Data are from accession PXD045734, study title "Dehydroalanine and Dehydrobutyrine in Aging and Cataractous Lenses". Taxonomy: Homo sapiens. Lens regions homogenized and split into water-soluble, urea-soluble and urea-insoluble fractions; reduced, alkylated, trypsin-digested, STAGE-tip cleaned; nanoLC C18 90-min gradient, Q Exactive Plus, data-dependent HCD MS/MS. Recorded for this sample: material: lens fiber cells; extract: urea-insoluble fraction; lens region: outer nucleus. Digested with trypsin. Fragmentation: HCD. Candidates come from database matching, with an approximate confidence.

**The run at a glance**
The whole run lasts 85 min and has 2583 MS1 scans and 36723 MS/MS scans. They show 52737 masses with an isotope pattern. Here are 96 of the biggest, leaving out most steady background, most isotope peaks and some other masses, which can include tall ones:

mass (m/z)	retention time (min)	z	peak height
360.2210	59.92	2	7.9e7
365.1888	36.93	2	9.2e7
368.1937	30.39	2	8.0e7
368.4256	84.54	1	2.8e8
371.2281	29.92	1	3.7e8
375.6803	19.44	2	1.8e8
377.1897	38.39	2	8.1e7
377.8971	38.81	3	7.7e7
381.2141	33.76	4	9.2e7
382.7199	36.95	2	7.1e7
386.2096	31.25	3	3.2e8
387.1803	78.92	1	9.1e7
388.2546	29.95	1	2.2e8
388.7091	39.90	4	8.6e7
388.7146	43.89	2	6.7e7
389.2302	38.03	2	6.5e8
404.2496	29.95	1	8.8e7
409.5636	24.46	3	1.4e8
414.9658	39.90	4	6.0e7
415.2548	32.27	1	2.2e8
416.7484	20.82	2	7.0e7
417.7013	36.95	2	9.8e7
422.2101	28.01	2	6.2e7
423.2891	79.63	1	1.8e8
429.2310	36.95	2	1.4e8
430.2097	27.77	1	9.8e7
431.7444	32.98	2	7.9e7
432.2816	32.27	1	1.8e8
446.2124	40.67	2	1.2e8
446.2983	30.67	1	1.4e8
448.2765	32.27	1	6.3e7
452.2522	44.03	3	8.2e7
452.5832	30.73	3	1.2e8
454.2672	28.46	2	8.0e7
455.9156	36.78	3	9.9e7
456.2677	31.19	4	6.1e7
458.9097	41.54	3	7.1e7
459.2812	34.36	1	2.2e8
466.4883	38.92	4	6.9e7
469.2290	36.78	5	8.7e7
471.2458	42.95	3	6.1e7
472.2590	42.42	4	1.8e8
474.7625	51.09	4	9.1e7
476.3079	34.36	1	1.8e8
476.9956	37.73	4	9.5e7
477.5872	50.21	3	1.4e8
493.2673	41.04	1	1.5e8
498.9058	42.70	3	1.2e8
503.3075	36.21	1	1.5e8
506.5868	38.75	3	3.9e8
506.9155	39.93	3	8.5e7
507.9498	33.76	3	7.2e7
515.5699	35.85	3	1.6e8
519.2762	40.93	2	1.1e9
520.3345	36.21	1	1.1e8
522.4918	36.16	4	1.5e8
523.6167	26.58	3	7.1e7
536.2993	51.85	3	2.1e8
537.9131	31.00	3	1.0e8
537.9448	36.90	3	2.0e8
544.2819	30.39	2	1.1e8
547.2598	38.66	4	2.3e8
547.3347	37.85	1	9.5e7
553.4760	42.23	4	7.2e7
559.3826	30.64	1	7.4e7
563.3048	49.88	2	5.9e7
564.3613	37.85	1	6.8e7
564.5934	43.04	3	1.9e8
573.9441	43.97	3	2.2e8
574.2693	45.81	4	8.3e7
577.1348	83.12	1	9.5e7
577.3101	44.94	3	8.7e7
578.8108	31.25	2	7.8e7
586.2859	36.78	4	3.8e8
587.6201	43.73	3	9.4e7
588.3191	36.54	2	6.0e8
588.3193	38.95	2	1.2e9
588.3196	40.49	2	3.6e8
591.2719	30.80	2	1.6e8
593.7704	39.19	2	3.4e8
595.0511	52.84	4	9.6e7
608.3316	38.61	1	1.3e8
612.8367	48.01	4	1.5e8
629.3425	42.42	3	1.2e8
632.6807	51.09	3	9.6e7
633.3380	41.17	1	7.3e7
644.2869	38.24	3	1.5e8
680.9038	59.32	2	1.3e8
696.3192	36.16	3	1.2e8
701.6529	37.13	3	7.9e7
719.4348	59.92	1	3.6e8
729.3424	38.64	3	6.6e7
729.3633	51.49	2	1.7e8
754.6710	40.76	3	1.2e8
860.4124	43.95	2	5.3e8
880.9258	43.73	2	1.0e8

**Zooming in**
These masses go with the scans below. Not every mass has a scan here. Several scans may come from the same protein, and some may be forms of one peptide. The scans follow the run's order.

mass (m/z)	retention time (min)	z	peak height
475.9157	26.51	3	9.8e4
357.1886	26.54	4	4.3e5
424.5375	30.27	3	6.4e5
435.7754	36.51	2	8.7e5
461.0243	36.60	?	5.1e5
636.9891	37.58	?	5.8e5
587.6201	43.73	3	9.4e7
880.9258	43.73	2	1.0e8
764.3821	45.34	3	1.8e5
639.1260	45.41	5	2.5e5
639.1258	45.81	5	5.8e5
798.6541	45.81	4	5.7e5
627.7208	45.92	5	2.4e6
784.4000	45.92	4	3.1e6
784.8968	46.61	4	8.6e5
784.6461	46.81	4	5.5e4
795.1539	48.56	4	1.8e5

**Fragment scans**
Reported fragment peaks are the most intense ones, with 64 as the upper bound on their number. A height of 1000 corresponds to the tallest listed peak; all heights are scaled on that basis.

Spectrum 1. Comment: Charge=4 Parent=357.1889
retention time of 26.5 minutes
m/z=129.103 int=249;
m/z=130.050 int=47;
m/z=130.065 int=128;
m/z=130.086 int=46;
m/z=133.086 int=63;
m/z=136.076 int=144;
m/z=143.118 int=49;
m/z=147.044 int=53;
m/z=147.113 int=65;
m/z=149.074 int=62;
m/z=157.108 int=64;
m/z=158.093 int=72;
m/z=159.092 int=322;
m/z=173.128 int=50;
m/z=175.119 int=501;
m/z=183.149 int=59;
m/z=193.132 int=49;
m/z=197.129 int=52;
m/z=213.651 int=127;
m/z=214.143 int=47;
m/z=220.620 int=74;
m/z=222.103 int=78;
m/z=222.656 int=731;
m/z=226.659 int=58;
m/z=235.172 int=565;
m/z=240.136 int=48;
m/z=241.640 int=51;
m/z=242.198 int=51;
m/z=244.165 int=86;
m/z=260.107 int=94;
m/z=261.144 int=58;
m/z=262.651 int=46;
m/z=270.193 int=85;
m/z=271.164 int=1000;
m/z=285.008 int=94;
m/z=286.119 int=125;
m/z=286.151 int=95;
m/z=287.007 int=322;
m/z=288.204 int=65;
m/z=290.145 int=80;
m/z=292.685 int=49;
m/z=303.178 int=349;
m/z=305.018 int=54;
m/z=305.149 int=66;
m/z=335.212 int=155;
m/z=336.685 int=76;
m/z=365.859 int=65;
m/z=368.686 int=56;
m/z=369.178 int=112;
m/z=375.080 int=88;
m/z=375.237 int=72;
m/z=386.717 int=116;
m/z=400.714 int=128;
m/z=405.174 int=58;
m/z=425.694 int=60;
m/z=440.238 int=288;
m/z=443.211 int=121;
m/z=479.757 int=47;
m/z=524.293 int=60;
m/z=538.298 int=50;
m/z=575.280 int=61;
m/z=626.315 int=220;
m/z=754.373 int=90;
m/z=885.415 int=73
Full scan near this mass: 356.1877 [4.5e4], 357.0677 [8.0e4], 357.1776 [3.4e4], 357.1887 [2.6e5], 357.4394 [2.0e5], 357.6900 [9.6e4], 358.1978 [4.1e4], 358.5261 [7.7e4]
Top candidate: RIRDMQWHQR (0.99)
Protein: Beta-crystallin B2 (CRYBB2, P43320)
Labelled peaks: 175.119: y_1; 303.178: y_2; 440.238: y_3; 220.620: y_3^2+; 626.315: y_4; 754.373: y_5; 885.415: y_6; 443.211: y_6^2+; 270.193: b_2; 213.651: b_3^2+; 271.164: b_4^2+; 336.685: b_5^2+; 400.714: b_6^2+; 157.108: y_1-18; 158.093: y_1-17; 286.151: y_2-17; 305.149: y_4-17^2+; 369.178: y_5-17^2+; 524.293: b_4-17; 262.651: b_4-17^2+; 242.198: a_2; 260.107: internal MQ; 159.092: imm W

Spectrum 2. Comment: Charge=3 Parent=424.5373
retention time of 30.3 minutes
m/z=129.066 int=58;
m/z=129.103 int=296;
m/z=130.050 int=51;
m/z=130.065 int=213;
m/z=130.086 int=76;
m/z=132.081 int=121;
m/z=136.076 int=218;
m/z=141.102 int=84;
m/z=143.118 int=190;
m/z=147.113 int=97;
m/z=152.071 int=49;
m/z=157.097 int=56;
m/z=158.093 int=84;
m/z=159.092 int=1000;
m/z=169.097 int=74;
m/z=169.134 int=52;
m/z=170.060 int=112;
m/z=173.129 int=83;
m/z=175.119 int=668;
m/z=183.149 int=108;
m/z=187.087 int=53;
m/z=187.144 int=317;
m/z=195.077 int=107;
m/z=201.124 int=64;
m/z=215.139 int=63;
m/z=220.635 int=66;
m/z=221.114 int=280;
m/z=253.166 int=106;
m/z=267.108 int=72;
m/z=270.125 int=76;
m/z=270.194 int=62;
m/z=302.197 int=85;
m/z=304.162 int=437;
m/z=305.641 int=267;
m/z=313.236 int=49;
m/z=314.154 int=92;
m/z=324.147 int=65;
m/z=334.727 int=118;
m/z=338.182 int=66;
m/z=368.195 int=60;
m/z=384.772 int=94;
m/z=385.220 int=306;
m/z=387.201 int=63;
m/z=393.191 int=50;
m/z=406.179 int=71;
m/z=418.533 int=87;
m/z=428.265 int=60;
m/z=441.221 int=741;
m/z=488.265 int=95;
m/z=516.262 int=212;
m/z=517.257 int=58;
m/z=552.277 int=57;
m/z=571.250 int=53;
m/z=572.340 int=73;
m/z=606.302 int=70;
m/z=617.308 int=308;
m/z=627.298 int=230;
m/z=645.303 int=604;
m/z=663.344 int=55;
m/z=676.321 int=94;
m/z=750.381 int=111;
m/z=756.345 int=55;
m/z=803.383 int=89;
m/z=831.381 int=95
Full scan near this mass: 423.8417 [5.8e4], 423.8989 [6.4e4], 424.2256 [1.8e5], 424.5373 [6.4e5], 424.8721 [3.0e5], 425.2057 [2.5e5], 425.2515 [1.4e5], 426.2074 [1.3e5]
Top candidate: IRDMQ[Deamidated]WHQ[Deamidated]R (0.99)
Protein: Beta-crystallin B2 (CRYBB2, P43320)
Labelled peaks: 175.119: y_1; 304.162: y_2; 441.221: y_3; 221.114: y_3^2+; 627.298: y_4; 314.154: y_4^2+; 756.345: y_5; 270.194: b_2; 385.220: b_3; 516.262: b_4; 645.303: b_5; 831.381: b_6; 158.093: y_1-17; 305.641: y_4-17^2+; 571.250: y_8-17^2+; 253.166: b_2-17; 368.195: b_3-17; 488.265: a_4; 617.308: a_5; 803.383: a_6; 418.533: precursor-18^3+; 267.108: internal HQ[Deamidated]; 324.147: internal WH; 159.092: imm W

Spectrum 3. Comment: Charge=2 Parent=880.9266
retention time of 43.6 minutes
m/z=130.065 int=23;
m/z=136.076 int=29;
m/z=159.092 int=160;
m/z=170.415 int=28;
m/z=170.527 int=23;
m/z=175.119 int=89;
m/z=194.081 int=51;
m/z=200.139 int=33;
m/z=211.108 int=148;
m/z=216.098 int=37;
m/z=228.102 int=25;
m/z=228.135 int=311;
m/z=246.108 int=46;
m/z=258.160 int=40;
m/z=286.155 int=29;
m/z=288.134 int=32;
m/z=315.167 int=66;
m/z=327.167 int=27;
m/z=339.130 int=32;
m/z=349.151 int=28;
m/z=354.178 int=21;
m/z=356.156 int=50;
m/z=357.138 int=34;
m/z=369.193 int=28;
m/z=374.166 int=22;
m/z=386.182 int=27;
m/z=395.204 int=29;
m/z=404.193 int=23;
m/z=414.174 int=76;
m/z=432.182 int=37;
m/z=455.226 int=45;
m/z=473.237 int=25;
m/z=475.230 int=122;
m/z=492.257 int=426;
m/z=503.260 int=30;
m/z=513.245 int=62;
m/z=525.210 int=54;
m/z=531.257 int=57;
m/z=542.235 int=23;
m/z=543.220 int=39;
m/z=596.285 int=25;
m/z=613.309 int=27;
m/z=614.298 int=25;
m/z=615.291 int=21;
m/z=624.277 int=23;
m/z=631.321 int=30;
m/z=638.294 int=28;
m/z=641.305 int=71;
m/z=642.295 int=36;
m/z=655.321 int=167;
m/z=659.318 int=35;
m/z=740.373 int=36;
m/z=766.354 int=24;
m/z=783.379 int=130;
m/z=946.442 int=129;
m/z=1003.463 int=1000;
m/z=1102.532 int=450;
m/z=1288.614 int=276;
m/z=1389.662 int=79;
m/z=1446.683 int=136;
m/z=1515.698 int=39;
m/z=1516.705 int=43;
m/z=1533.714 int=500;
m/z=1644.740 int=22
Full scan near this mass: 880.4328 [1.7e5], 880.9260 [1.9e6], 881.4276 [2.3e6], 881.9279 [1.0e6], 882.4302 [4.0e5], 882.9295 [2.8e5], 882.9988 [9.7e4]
Top candidate: VQSGTWVGYQYPGYR (0.99)
Protein: Beta-crystallin B2 (CRYBB2, P43320)
Labelled peaks: 175.119: y_1; 395.204: y_3; 492.257: y_4; 655.321: y_5; 783.379: y_6; 946.442: y_7; 1003.463: y_8; 1102.532: y_9; 1288.614: y_10; 1389.662: y_11; 1446.683: y_12; 1533.714: y_13; 228.135: b_2; 315.167: b_3; 473.237: b_5; 659.318: b_6; 475.230: y_4-17; 638.294: y_5-17; 766.354: y_6-17; 1515.698: y_13-18; 1644.740: y_14-17; 211.108: b_2-17; 354.178: b_4-18; 455.226: b_5-18; 641.305: b_6-18; 642.295: b_6-17; 740.373: b_7-18; 200.139: a_2; 631.321: a_6; 216.098: internal QS; 246.108: internal SGT; 258.160: internal WV-28; 286.155: internal WV; 288.134: internal TW; 349.151: internal GYQ; 374.166: internal QSGT; 136.076: imm Y; 159.092: imm W; 1516.705: y_13-18 iso1

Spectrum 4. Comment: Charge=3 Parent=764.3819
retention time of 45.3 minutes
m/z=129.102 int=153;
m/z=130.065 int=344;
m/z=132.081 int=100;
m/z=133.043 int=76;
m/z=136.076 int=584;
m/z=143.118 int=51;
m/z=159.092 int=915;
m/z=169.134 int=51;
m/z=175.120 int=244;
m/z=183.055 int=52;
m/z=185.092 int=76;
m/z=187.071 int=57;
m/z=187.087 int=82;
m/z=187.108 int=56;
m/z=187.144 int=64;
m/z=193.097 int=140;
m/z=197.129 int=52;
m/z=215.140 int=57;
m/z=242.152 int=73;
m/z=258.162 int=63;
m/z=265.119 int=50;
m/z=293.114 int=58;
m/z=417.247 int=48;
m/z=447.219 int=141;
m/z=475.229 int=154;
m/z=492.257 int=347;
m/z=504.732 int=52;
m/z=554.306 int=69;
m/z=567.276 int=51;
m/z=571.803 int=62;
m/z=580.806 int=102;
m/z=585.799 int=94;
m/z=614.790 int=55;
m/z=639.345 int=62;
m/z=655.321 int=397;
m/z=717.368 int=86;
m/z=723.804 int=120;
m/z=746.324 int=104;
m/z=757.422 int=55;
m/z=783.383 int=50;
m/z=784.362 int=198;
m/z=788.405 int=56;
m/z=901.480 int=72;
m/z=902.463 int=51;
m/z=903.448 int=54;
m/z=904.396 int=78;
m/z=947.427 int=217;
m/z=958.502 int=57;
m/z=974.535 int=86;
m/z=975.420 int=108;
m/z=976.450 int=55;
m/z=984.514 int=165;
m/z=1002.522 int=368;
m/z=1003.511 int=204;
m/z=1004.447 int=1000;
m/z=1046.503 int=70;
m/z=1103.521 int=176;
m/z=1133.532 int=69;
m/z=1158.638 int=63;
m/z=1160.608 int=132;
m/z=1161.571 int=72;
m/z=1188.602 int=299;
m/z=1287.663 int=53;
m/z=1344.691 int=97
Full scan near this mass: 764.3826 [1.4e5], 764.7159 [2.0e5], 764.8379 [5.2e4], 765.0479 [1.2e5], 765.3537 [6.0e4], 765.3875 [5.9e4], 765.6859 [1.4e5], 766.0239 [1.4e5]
Against scan 3, this peptide measures about 530.29 Da heavier. The peaks in common include scan 3's y_1, y_4 and y_5.
Top candidate: VSSVRVQ[Deamidated]SGTWVGYQ[Deamidated]YPGYR (0.95)
Protein: Beta-crystallin B2 (CRYBB2, P43320)
Labelled peaks: 175.120: y_1; 492.257: y_4; 655.321: y_5; 784.362: y_6; 947.427: y_7; 1004.447: y_8; 1103.521: y_9; 187.108: b_2; 757.422: b_7; 901.480: b_9; 1002.522: b_10; 1188.602: b_11; 1287.663: b_12; 1344.691: b_13; 475.229: y_4-17; 984.514: b_10-18; 585.799: b_11-18^2+; 1160.608: a_11; 265.119: internal YQ[Deamidated]-28; 293.114: internal YQ[Deamidated]; 136.076: imm Y; 159.092: imm W

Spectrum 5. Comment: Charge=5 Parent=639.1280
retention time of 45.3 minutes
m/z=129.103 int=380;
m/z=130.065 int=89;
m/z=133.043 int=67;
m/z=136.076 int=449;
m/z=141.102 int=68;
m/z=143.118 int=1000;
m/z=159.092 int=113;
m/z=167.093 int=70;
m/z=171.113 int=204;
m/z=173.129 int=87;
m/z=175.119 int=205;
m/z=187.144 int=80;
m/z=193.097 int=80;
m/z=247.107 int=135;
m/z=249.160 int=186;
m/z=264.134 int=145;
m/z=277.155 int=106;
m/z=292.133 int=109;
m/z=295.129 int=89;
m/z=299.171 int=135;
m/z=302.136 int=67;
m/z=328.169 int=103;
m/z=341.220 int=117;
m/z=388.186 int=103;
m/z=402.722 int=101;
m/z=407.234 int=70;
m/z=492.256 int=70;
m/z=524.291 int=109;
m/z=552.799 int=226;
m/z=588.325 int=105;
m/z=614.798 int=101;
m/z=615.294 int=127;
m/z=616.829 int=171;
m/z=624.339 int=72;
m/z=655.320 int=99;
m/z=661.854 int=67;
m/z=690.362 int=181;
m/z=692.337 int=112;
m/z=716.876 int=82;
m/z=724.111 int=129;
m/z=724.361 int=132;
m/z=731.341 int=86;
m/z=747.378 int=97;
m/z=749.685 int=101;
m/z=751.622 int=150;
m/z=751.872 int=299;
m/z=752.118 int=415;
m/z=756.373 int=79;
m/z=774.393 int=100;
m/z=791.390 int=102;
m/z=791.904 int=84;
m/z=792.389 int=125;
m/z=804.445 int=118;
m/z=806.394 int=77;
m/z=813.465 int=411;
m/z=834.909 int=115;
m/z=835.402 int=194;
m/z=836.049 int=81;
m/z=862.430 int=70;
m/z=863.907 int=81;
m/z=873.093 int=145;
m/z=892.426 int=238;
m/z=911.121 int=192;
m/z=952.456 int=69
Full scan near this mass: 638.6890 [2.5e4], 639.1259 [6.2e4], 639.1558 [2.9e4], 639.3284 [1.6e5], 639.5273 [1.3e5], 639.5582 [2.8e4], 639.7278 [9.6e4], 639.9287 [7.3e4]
Top candidate: GLQYLLEKGDYKDSSDFGAPH[Carbamidomethyl]PQVQSVR (0.70); alternatively none of these (0.30)
Protein: Beta-crystallin B2 (CRYBB2, P43320), if the peptide is right
Labelled peaks: 175.119: y_1; 813.465: y_7; 407.234: y_7^2+; 552.799: y_9^2+; 588.325: y_10^2+; 616.829: y_11^2+; 690.362: y_12^2+; 791.390: y_14^2+; 834.909: y_15^2+; 892.426: y_16^2+; 692.337: y_18^3+; 749.685: y_20^3+; 792.389: y_21^3+; 835.402: y_22^3+; 873.093: y_23^3+; 171.113: b_2; 299.171: b_3; 143.118: a_2; 249.160: internal YL-28; 277.155: internal YL; 136.076: imm Y

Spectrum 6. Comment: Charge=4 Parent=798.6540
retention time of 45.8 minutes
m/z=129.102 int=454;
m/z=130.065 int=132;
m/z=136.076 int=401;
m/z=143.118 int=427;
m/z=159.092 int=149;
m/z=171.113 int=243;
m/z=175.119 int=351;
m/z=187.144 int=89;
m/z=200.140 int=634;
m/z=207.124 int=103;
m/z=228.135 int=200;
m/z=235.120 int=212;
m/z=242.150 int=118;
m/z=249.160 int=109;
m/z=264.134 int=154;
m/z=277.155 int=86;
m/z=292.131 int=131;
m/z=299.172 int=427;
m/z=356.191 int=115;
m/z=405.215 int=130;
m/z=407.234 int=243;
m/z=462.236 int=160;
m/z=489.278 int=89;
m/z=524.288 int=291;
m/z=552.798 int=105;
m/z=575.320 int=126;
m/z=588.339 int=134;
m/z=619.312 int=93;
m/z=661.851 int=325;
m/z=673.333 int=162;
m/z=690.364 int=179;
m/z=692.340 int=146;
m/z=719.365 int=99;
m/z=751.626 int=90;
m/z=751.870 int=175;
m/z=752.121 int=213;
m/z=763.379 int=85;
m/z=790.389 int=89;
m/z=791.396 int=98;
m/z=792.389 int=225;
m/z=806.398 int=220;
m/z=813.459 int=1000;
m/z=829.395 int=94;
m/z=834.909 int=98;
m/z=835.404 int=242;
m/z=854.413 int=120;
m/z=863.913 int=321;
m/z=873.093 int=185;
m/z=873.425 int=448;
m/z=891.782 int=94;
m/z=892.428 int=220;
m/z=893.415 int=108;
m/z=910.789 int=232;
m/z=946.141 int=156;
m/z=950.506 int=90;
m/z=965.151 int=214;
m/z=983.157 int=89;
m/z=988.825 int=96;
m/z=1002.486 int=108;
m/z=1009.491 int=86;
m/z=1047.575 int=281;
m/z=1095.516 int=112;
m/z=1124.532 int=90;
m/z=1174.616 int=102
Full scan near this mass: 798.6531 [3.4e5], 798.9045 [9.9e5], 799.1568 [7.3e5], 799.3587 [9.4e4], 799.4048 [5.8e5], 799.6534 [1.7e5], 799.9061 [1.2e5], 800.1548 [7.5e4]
Top candidate: GLQYLLEK[Carbamidomethyl]GDYKDSSDFGAPHPQVQSVR (0.50); alternatively GLQYLLEKGD[Carbamidomethyl]YKDSSDFGAPHPQVQSVR (0.10); alternatively GLQYLLE[Carbamidomethyl]KGDYKDSSDFGAPHPQVQSVR (0.10); alternatively none of these (0.30)
Protein: Beta-crystallin B2 (CRYBB2, P43320), if the peptide is right
Labelled peaks, assuming the first: 175.119: y_1; 489.278: y_4; 588.339: y_5; 813.459: y_7; 407.234: y_7^2+; 950.506: y_8; 1047.575: y_9; 524.288: y_9^2+; 661.851: y_12^2+; 719.365: y_13^2+; 806.398: y_15^2+; 863.913: y_16^2+; 1009.491: y_18^2+; 673.333: y_18^3+; 1095.516: y_20^2+; 792.389: y_21^3+; 835.404: y_22^3+; 873.093: y_23^3+; 910.789: y_24^3+; 965.151: y_25^3+; 171.113: b_2; 299.172: b_3; 462.236: b_4; 575.320: b_5; 1174.616: b_10; 143.118: a_2; 200.140: internal QV-28; 207.124: internal PH-28; 228.135: internal QV; 235.120: internal PH; 242.150: internal LQ; 249.160: internal YL-28; 264.134: internal QY-28; 277.155: internal YL; 292.131: internal QY; 356.191: internal QVQ; 405.215: internal LQY; 136.076: imm Y; 873.425: y_23^3+ iso1

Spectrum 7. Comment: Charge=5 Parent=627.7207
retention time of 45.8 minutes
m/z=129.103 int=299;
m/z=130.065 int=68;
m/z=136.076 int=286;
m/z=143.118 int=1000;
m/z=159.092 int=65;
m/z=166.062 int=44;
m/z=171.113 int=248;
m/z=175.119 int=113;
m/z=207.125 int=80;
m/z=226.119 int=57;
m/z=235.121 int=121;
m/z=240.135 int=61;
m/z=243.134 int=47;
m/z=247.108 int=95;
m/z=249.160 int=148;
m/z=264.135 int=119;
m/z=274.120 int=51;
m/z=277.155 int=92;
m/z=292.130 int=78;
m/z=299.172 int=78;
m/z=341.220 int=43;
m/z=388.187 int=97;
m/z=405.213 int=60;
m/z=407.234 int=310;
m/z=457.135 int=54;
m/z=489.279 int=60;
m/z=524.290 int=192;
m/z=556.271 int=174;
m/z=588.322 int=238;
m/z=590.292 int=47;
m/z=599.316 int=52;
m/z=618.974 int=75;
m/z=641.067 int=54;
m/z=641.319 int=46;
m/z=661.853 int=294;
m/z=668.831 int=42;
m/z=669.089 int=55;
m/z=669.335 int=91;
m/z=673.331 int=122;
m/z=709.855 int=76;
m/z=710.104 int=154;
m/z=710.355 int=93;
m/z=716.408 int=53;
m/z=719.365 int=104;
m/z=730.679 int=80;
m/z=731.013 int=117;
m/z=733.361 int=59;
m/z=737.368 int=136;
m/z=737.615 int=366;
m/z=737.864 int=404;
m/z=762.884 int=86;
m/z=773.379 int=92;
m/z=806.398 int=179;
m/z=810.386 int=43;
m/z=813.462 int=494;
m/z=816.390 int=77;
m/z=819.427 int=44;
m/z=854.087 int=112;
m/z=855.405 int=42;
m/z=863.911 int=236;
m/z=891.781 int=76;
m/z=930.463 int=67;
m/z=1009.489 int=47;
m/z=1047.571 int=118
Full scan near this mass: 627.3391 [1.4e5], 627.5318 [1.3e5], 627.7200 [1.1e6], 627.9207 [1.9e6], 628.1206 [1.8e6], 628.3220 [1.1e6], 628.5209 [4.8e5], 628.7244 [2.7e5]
Top candidate: GLQYLLEKGDYKDSSDFGAPHPQVQSVR (0.99)
Protein: Beta-crystallin B2 (CRYBB2, P43320)
Labelled peaks: 175.119: y_1; 489.279: y_4; 716.408: y_6; 813.462: y_7; 407.234: y_7^2+; 1047.571: y_9; 524.290: y_9^2+; 588.322: y_11^2+; 661.853: y_12^2+; 719.365: y_13^2+; 762.884: y_14^2+; 806.398: y_15^2+; 863.911: y_16^2+; 618.974: y_17^3+; 1009.489: y_18^2+; 673.331: y_18^3+; 730.679: y_20^3+; 773.379: y_21^3+; 816.390: y_22^3+; 854.087: y_23^3+; 891.781: y_24^3+; 171.113: b_2; 299.172: b_3; 710.355: y_13-18^2+; 855.405: y_16-17^2+; 143.118: a_2; 207.125: internal PH-28; 226.119: internal PQ; 235.121: internal PH; 243.134: internal LE; 249.160: internal YL-28; 264.135: internal QY-28; 277.155: internal YL; 292.130: internal QY; 405.213: internal LQY; 136.076: imm Y; 731.013: y_20^3+ iso1

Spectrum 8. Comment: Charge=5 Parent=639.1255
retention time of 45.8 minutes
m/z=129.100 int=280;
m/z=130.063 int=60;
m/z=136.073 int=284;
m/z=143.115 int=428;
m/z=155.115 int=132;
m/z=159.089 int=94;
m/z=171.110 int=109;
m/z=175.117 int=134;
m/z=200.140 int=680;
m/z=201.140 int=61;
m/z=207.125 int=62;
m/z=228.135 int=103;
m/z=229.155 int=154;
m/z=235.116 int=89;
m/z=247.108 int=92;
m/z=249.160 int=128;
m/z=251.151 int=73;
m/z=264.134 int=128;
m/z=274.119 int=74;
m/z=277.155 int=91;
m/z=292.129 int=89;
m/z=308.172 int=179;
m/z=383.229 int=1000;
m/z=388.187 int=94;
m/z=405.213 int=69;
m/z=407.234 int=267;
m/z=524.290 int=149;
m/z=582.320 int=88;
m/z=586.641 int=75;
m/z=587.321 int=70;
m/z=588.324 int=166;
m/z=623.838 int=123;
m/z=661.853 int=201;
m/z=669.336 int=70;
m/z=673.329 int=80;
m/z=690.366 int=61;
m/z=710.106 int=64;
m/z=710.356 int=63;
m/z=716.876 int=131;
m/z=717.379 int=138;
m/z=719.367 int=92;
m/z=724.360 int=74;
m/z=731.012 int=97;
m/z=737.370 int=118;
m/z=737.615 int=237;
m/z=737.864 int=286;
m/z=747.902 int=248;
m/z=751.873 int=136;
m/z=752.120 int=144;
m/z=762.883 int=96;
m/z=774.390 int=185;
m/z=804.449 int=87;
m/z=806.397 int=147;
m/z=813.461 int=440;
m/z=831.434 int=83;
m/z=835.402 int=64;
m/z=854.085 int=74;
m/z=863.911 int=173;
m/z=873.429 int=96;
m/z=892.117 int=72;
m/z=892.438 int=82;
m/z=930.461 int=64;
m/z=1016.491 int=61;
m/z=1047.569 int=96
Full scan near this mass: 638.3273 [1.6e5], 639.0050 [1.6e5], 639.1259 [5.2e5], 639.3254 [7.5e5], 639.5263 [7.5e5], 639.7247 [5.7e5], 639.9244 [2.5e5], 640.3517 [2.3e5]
Top candidate: [Carbamidomethyl]-GLQYLLEKGDYKDSSDFGAPHPQVQSVR (0.15); alternatively GLQYLLEK[Carbamidomethyl]GDYKDSSDFGAPHPQVQSVR (0.10); alternatively GLQYLLEKGDYK[Carbamidomethyl]DSSDFGAPHPQVQSVR (0.05); alternatively none of these (0.70)
Protein: Beta-crystallin B2 (CRYBB2, P43320), if the peptide is right
Labelled peaks, assuming the first: 175.117: y_1; 813.461: y_7; 407.234: y_7^2+; 1047.569: y_9; 524.290: y_9^2+; 588.324: y_11^2+; 661.853: y_12^2+; 719.367: y_13^2+; 762.883: y_14^2+; 806.397: y_15^2+; 863.911: y_16^2+; 673.329: y_18^3+; 854.085: y_23^3+; 228.135: b_2; 669.336: b_11^2+; 710.356: y_13-18^2+; 200.140: a_2; 405.213: internal LQY; 136.073: imm Y

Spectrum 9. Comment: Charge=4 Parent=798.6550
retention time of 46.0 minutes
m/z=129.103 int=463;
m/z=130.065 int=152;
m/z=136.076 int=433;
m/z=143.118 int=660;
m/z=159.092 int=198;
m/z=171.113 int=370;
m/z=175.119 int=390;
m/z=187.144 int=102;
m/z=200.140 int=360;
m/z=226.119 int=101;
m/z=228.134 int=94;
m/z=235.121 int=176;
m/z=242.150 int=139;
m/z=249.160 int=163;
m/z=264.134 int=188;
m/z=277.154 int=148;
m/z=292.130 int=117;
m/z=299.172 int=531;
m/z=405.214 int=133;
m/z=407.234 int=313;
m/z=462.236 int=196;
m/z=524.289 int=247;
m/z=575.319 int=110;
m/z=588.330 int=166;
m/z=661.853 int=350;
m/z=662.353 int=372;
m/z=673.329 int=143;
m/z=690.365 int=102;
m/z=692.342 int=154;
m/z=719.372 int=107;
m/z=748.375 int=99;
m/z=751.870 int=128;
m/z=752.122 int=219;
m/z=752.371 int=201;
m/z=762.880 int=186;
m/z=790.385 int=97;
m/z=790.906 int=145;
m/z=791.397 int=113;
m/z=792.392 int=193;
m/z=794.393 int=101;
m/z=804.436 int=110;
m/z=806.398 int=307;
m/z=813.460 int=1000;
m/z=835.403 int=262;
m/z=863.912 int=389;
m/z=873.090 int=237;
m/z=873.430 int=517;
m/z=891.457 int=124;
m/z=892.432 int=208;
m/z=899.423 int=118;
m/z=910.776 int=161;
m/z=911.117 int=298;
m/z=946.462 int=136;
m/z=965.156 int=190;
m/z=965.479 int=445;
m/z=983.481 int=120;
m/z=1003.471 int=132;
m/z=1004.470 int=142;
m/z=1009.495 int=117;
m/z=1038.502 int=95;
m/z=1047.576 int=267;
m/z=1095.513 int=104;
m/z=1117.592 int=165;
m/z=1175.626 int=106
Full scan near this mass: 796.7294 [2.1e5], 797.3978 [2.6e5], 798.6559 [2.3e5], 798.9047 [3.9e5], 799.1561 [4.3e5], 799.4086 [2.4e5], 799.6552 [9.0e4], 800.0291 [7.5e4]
Top candidate: GLQYLLEKGDYK[Carbamidomethyl]DSSDFGAPHPQVQSVR (0.45); alternatively GLQYLLEK[Carbamidomethyl]GDYKDSSDFGAPHPQVQSVR (0.15); alternatively GLQYLLEKGDYKD[Carbamidomethyl]SSDFGAPHPQVQSVR (0.05); alternatively none of these (0.35)
Protein: Beta-crystallin B2 (CRYBB2, P43320), if the peptide is right
Labelled peaks, assuming the first: 175.119: y_1; 813.460: y_7; 407.234: y_7^2+; 1047.576: y_9; 524.289: y_9^2+; 1175.626: y_11; 661.853: y_12^2+; 719.372: y_13^2+; 762.880: y_14^2+; 806.398: y_15^2+; 863.912: y_16^2+; 692.342: y_18^3+; 1095.513: y_19^2+; 792.392: y_21^3+; 835.403: y_22^3+; 873.090: y_23^3+; 910.776: y_24^3+; 965.156: y_25^3+; 171.113: b_2; 299.172: b_3; 462.236: b_4; 575.319: b_5; 1117.592: b_10; 790.906: b_13^2+; 143.118: a_2; 794.393: precursor-17^4+; 200.140: internal QV-28; 226.119: internal PQ; 228.134: internal QV; 235.121: internal PH; 242.150: internal LQ; 249.160: internal YL-28; 264.134: internal QY-28; 277.154: internal YL; 292.130: internal QY; 405.214: internal LQY; 136.076: imm Y; 662.353: y_12^2+ iso1; 873.430: y_23^3+ iso1; 911.117: y_24^3+ iso1

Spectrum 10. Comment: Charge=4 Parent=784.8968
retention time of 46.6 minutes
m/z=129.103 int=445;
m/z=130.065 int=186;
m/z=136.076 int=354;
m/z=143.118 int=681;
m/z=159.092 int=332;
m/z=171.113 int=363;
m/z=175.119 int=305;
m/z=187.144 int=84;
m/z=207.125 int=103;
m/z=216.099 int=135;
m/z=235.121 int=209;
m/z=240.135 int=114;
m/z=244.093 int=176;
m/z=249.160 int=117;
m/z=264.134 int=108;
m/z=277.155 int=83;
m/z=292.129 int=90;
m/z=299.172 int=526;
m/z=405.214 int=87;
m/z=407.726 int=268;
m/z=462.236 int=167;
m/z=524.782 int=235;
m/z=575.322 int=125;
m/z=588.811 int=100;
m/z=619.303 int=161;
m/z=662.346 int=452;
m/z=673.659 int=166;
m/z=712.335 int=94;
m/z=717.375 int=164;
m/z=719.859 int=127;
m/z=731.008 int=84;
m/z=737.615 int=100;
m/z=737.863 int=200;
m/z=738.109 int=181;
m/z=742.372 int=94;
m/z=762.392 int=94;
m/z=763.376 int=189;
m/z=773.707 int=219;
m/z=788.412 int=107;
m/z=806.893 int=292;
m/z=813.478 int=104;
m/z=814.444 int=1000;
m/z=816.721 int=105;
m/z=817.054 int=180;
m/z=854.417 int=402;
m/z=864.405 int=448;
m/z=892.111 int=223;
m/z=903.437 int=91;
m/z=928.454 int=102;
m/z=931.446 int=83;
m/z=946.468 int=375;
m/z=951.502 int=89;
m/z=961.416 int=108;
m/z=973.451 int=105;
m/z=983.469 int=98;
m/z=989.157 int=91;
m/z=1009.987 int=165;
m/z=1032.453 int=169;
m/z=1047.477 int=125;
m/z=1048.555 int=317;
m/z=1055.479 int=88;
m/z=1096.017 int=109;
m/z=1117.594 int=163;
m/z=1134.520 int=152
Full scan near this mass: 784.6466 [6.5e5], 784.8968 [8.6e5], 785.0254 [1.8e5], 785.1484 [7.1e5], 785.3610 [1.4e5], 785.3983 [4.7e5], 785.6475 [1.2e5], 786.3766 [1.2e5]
Top candidate: GLQYLLEKGDYKDSSDFGAPHPQ[Deamidated]VQSVR with an M+1 precursor (0.90)
Protein: Beta-crystallin B2 (CRYBB2, P43320)
Labelled peaks: 175.119: y_1; 814.444: y_7; 407.726: y_7^2+; 951.502: y_8; 1048.555: y_9; 524.782: y_9^2+; 588.811: y_11^2+; 662.346: y_12^2+; 719.859: y_13^2+; 763.376: y_14^2+; 806.893: y_15^2+; 864.405: y_16^2+; 928.454: y_17^2+; 619.303: y_17^3+; 1009.987: y_18^2+; 673.659: y_18^3+; 1096.017: y_20^2+; 731.008: y_20^3+; 773.707: y_21^3+; 816.721: y_22^3+; 854.417: y_23^3+; 892.111: y_24^3+; 946.468: y_25^3+; 989.157: y_26^3+; 171.113: b_2; 299.172: b_3; 462.236: b_4; 575.322: b_5; 1117.594: b_10; 762.392: b_13^2+; 143.118: a_2; 207.125: internal PH-28; 216.099: internal QS; 235.121: internal PH; 249.160: internal YL-28; 264.134: internal QY-28; 277.155: internal YL; 292.129: internal QY; 405.214: internal LQY; 136.076: imm Y; 817.054: y_22^3+ iso1

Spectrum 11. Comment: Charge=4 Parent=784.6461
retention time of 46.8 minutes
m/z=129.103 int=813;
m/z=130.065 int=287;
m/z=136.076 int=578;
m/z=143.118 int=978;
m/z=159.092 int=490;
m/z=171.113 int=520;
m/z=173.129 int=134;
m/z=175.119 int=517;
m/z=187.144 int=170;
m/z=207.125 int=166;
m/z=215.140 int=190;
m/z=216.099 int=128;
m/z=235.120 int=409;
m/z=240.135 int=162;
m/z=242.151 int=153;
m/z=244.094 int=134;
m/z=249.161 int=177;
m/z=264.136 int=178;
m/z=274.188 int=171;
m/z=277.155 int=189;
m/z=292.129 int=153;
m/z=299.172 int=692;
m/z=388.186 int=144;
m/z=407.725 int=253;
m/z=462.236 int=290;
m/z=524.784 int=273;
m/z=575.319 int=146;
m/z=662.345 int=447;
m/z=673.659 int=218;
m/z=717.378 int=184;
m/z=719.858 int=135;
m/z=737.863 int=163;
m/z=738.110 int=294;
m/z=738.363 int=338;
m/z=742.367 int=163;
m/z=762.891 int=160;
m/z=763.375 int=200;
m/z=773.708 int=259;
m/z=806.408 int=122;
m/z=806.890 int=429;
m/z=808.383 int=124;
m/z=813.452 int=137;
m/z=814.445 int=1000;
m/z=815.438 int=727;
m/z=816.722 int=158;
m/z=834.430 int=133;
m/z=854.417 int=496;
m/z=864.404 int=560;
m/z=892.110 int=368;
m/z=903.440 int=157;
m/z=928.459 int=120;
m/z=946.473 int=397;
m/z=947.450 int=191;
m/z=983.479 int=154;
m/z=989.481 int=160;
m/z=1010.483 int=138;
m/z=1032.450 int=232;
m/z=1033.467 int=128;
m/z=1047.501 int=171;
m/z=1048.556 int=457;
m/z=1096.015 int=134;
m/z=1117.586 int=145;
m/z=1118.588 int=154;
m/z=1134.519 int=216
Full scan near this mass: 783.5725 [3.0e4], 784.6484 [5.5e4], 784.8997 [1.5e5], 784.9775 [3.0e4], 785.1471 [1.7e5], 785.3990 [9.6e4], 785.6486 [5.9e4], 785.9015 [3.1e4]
Against scan 7, this peptide measures about 0.99 Da heavier. Recurring here: scan 7's b_2, b_3 and y_1. Shifted by that mass, divided by the ion's charge: that scan's y_7 to 814.445, y_7^2+ to 407.725, y_9 to 1048.556, y_9^2+ to 524.784, y_12^2+ to 662.345.
Top candidate: GLQYLLEKGDYKDSSDFGAPHPQVQ[Deamidated]SVR (0.50); alternatively GLQYLLEKGDYKDSSDFGAPHPQ[Deamidated]VQSVR (0.45)
Protein: Beta-crystallin B2 (CRYBB2, P43320)
Labelled peaks, assuming the first: 175.119: y_1; 274.188: y_2; 814.445: y_7; 407.725: y_7^2+; 1048.556: y_9; 524.784: y_9^2+; 662.345: y_12^2+; 719.858: y_13^2+; 763.375: y_14^2+; 806.890: y_15^2+; 864.404: y_16^2+; 928.459: y_17^2+; 673.659: y_18^3+; 1096.015: y_20^2+; 773.708: y_21^3+; 816.722: y_22^3+; 854.417: y_23^3+; 892.110: y_24^3+; 946.473: y_25^3+; 171.113: b_2; 299.172: b_3; 462.236: b_4; 575.319: b_5; 1117.586: b_10; 143.118: a_2; 207.125: internal PH-28; 235.120: internal PH; 242.151: internal LQ; 249.161: internal YL-28; 264.136: internal QY-28; 277.155: internal YL; 292.129: internal QY; 136.076: imm Y; 1118.588: b_10 iso1

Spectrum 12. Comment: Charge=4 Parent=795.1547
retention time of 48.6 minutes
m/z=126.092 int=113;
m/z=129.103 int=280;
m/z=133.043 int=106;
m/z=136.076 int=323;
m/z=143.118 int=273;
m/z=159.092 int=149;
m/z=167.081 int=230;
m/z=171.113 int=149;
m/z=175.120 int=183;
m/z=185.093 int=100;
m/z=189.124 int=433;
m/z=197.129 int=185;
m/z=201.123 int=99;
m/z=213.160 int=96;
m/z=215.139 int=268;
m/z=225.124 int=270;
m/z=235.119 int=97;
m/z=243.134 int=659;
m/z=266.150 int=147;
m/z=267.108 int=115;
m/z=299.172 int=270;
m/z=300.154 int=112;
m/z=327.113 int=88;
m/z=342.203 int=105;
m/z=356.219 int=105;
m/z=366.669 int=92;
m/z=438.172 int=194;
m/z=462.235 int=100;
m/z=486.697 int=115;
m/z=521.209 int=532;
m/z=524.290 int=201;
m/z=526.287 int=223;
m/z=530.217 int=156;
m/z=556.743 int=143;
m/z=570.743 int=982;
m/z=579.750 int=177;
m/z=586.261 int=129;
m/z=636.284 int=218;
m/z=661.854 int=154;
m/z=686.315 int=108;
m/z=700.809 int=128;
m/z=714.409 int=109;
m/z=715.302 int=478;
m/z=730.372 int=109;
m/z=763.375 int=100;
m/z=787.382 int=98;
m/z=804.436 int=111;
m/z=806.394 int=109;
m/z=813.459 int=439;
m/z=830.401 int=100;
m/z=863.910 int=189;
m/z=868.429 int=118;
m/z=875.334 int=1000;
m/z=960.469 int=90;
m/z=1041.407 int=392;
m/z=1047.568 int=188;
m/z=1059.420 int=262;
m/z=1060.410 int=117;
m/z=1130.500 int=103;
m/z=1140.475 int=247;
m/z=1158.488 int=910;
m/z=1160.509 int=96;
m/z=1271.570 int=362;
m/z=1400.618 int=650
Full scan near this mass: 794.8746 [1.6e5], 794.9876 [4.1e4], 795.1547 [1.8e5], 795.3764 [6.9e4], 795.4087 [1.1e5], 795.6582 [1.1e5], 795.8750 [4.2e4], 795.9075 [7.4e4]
Top candidate: GLQYLLEK[Carbamyl]GDYKDSSDFGAPHPQVQSVR (0.25); alternatively GLQYLLEKGDYK[Carbamyl]DSSDFGAPHPQVQSVR (0.10); alternatively none of these (0.65)
Protein: Beta-crystallin B2 (CRYBB2, P43320), if the peptide is right
Labelled peaks, assuming the first: 175.120: y_1; 813.459: y_7; 1047.568: y_9; 524.290: y_9^2+; 661.854: y_12^2+; 806.394: y_15^2+; 863.910: y_16^2+; 868.429: y_23^3+; 960.469: y_25^3+; 171.113: b_2; 299.172: b_3; 462.235: b_4; 143.118: a_2; 136.076: imm Y

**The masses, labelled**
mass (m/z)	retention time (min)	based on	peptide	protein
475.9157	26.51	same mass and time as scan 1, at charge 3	RIRDMQWHQR	CRYBB2
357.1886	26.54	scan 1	RIRDMQWHQR	CRYBB2
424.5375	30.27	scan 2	IRDMQ[Deamidated]WHQ[Deamidated]R	CRYBB2
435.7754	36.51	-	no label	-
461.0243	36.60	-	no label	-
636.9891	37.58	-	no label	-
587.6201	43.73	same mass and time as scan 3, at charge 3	VQSGTWVGYQYPGYR	CRYBB2
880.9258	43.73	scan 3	VQSGTWVGYQYPGYR	CRYBB2
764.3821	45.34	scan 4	VSSVRVQ[Deamidated]SGTWVGYQ[Deamidated]YPGYR	CRYBB2
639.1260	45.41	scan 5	GLQYLLEKGDYKDSSDFGAPH[Carbamidomethyl]PQVQSVR (uncertain)	CRYBB2, if the peptide is right
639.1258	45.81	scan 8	[Carbamidomethyl]-GLQYLLEKGDYKDSSDFGAPHPQVQSVR (only a guess)	CRYBB2, if the peptide is right
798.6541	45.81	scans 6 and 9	GLQYLLEK[Carbamidomethyl]GDYKDSSDFGAPHPQVQSVR (uncertain)	CRYBB2, if the peptide is right
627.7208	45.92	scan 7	GLQYLLEKGDYKDSSDFGAPHPQVQSVR	CRYBB2
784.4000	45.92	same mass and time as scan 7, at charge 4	GLQYLLEKGDYKDSSDFGAPHPQVQSVR	CRYBB2
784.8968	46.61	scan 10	GLQYLLEKGDYKDSSDFGAPHPQ[Deamidated]VQSVR with an M+1 precursor	CRYBB2
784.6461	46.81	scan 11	GLQYLLEKGDYKDSSDFGAPHPQVQ[Deamidated]SVR (site uncertain)	CRYBB2
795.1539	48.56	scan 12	GLQYLLEK[Carbamyl]GDYKDSSDFGAPHPQVQSVR (only a guess)	CRYBB2, if the peptide is right

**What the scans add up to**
- Scans 1, 2, 3, 4, 7, 10 and 11: 5 peptides of Beta-crystallin B2 (CRYBB2, P43320). These scans cover residues 141-198 of its 205 residues. Scans 5, 6, 8, 9 and 12 may belong here too.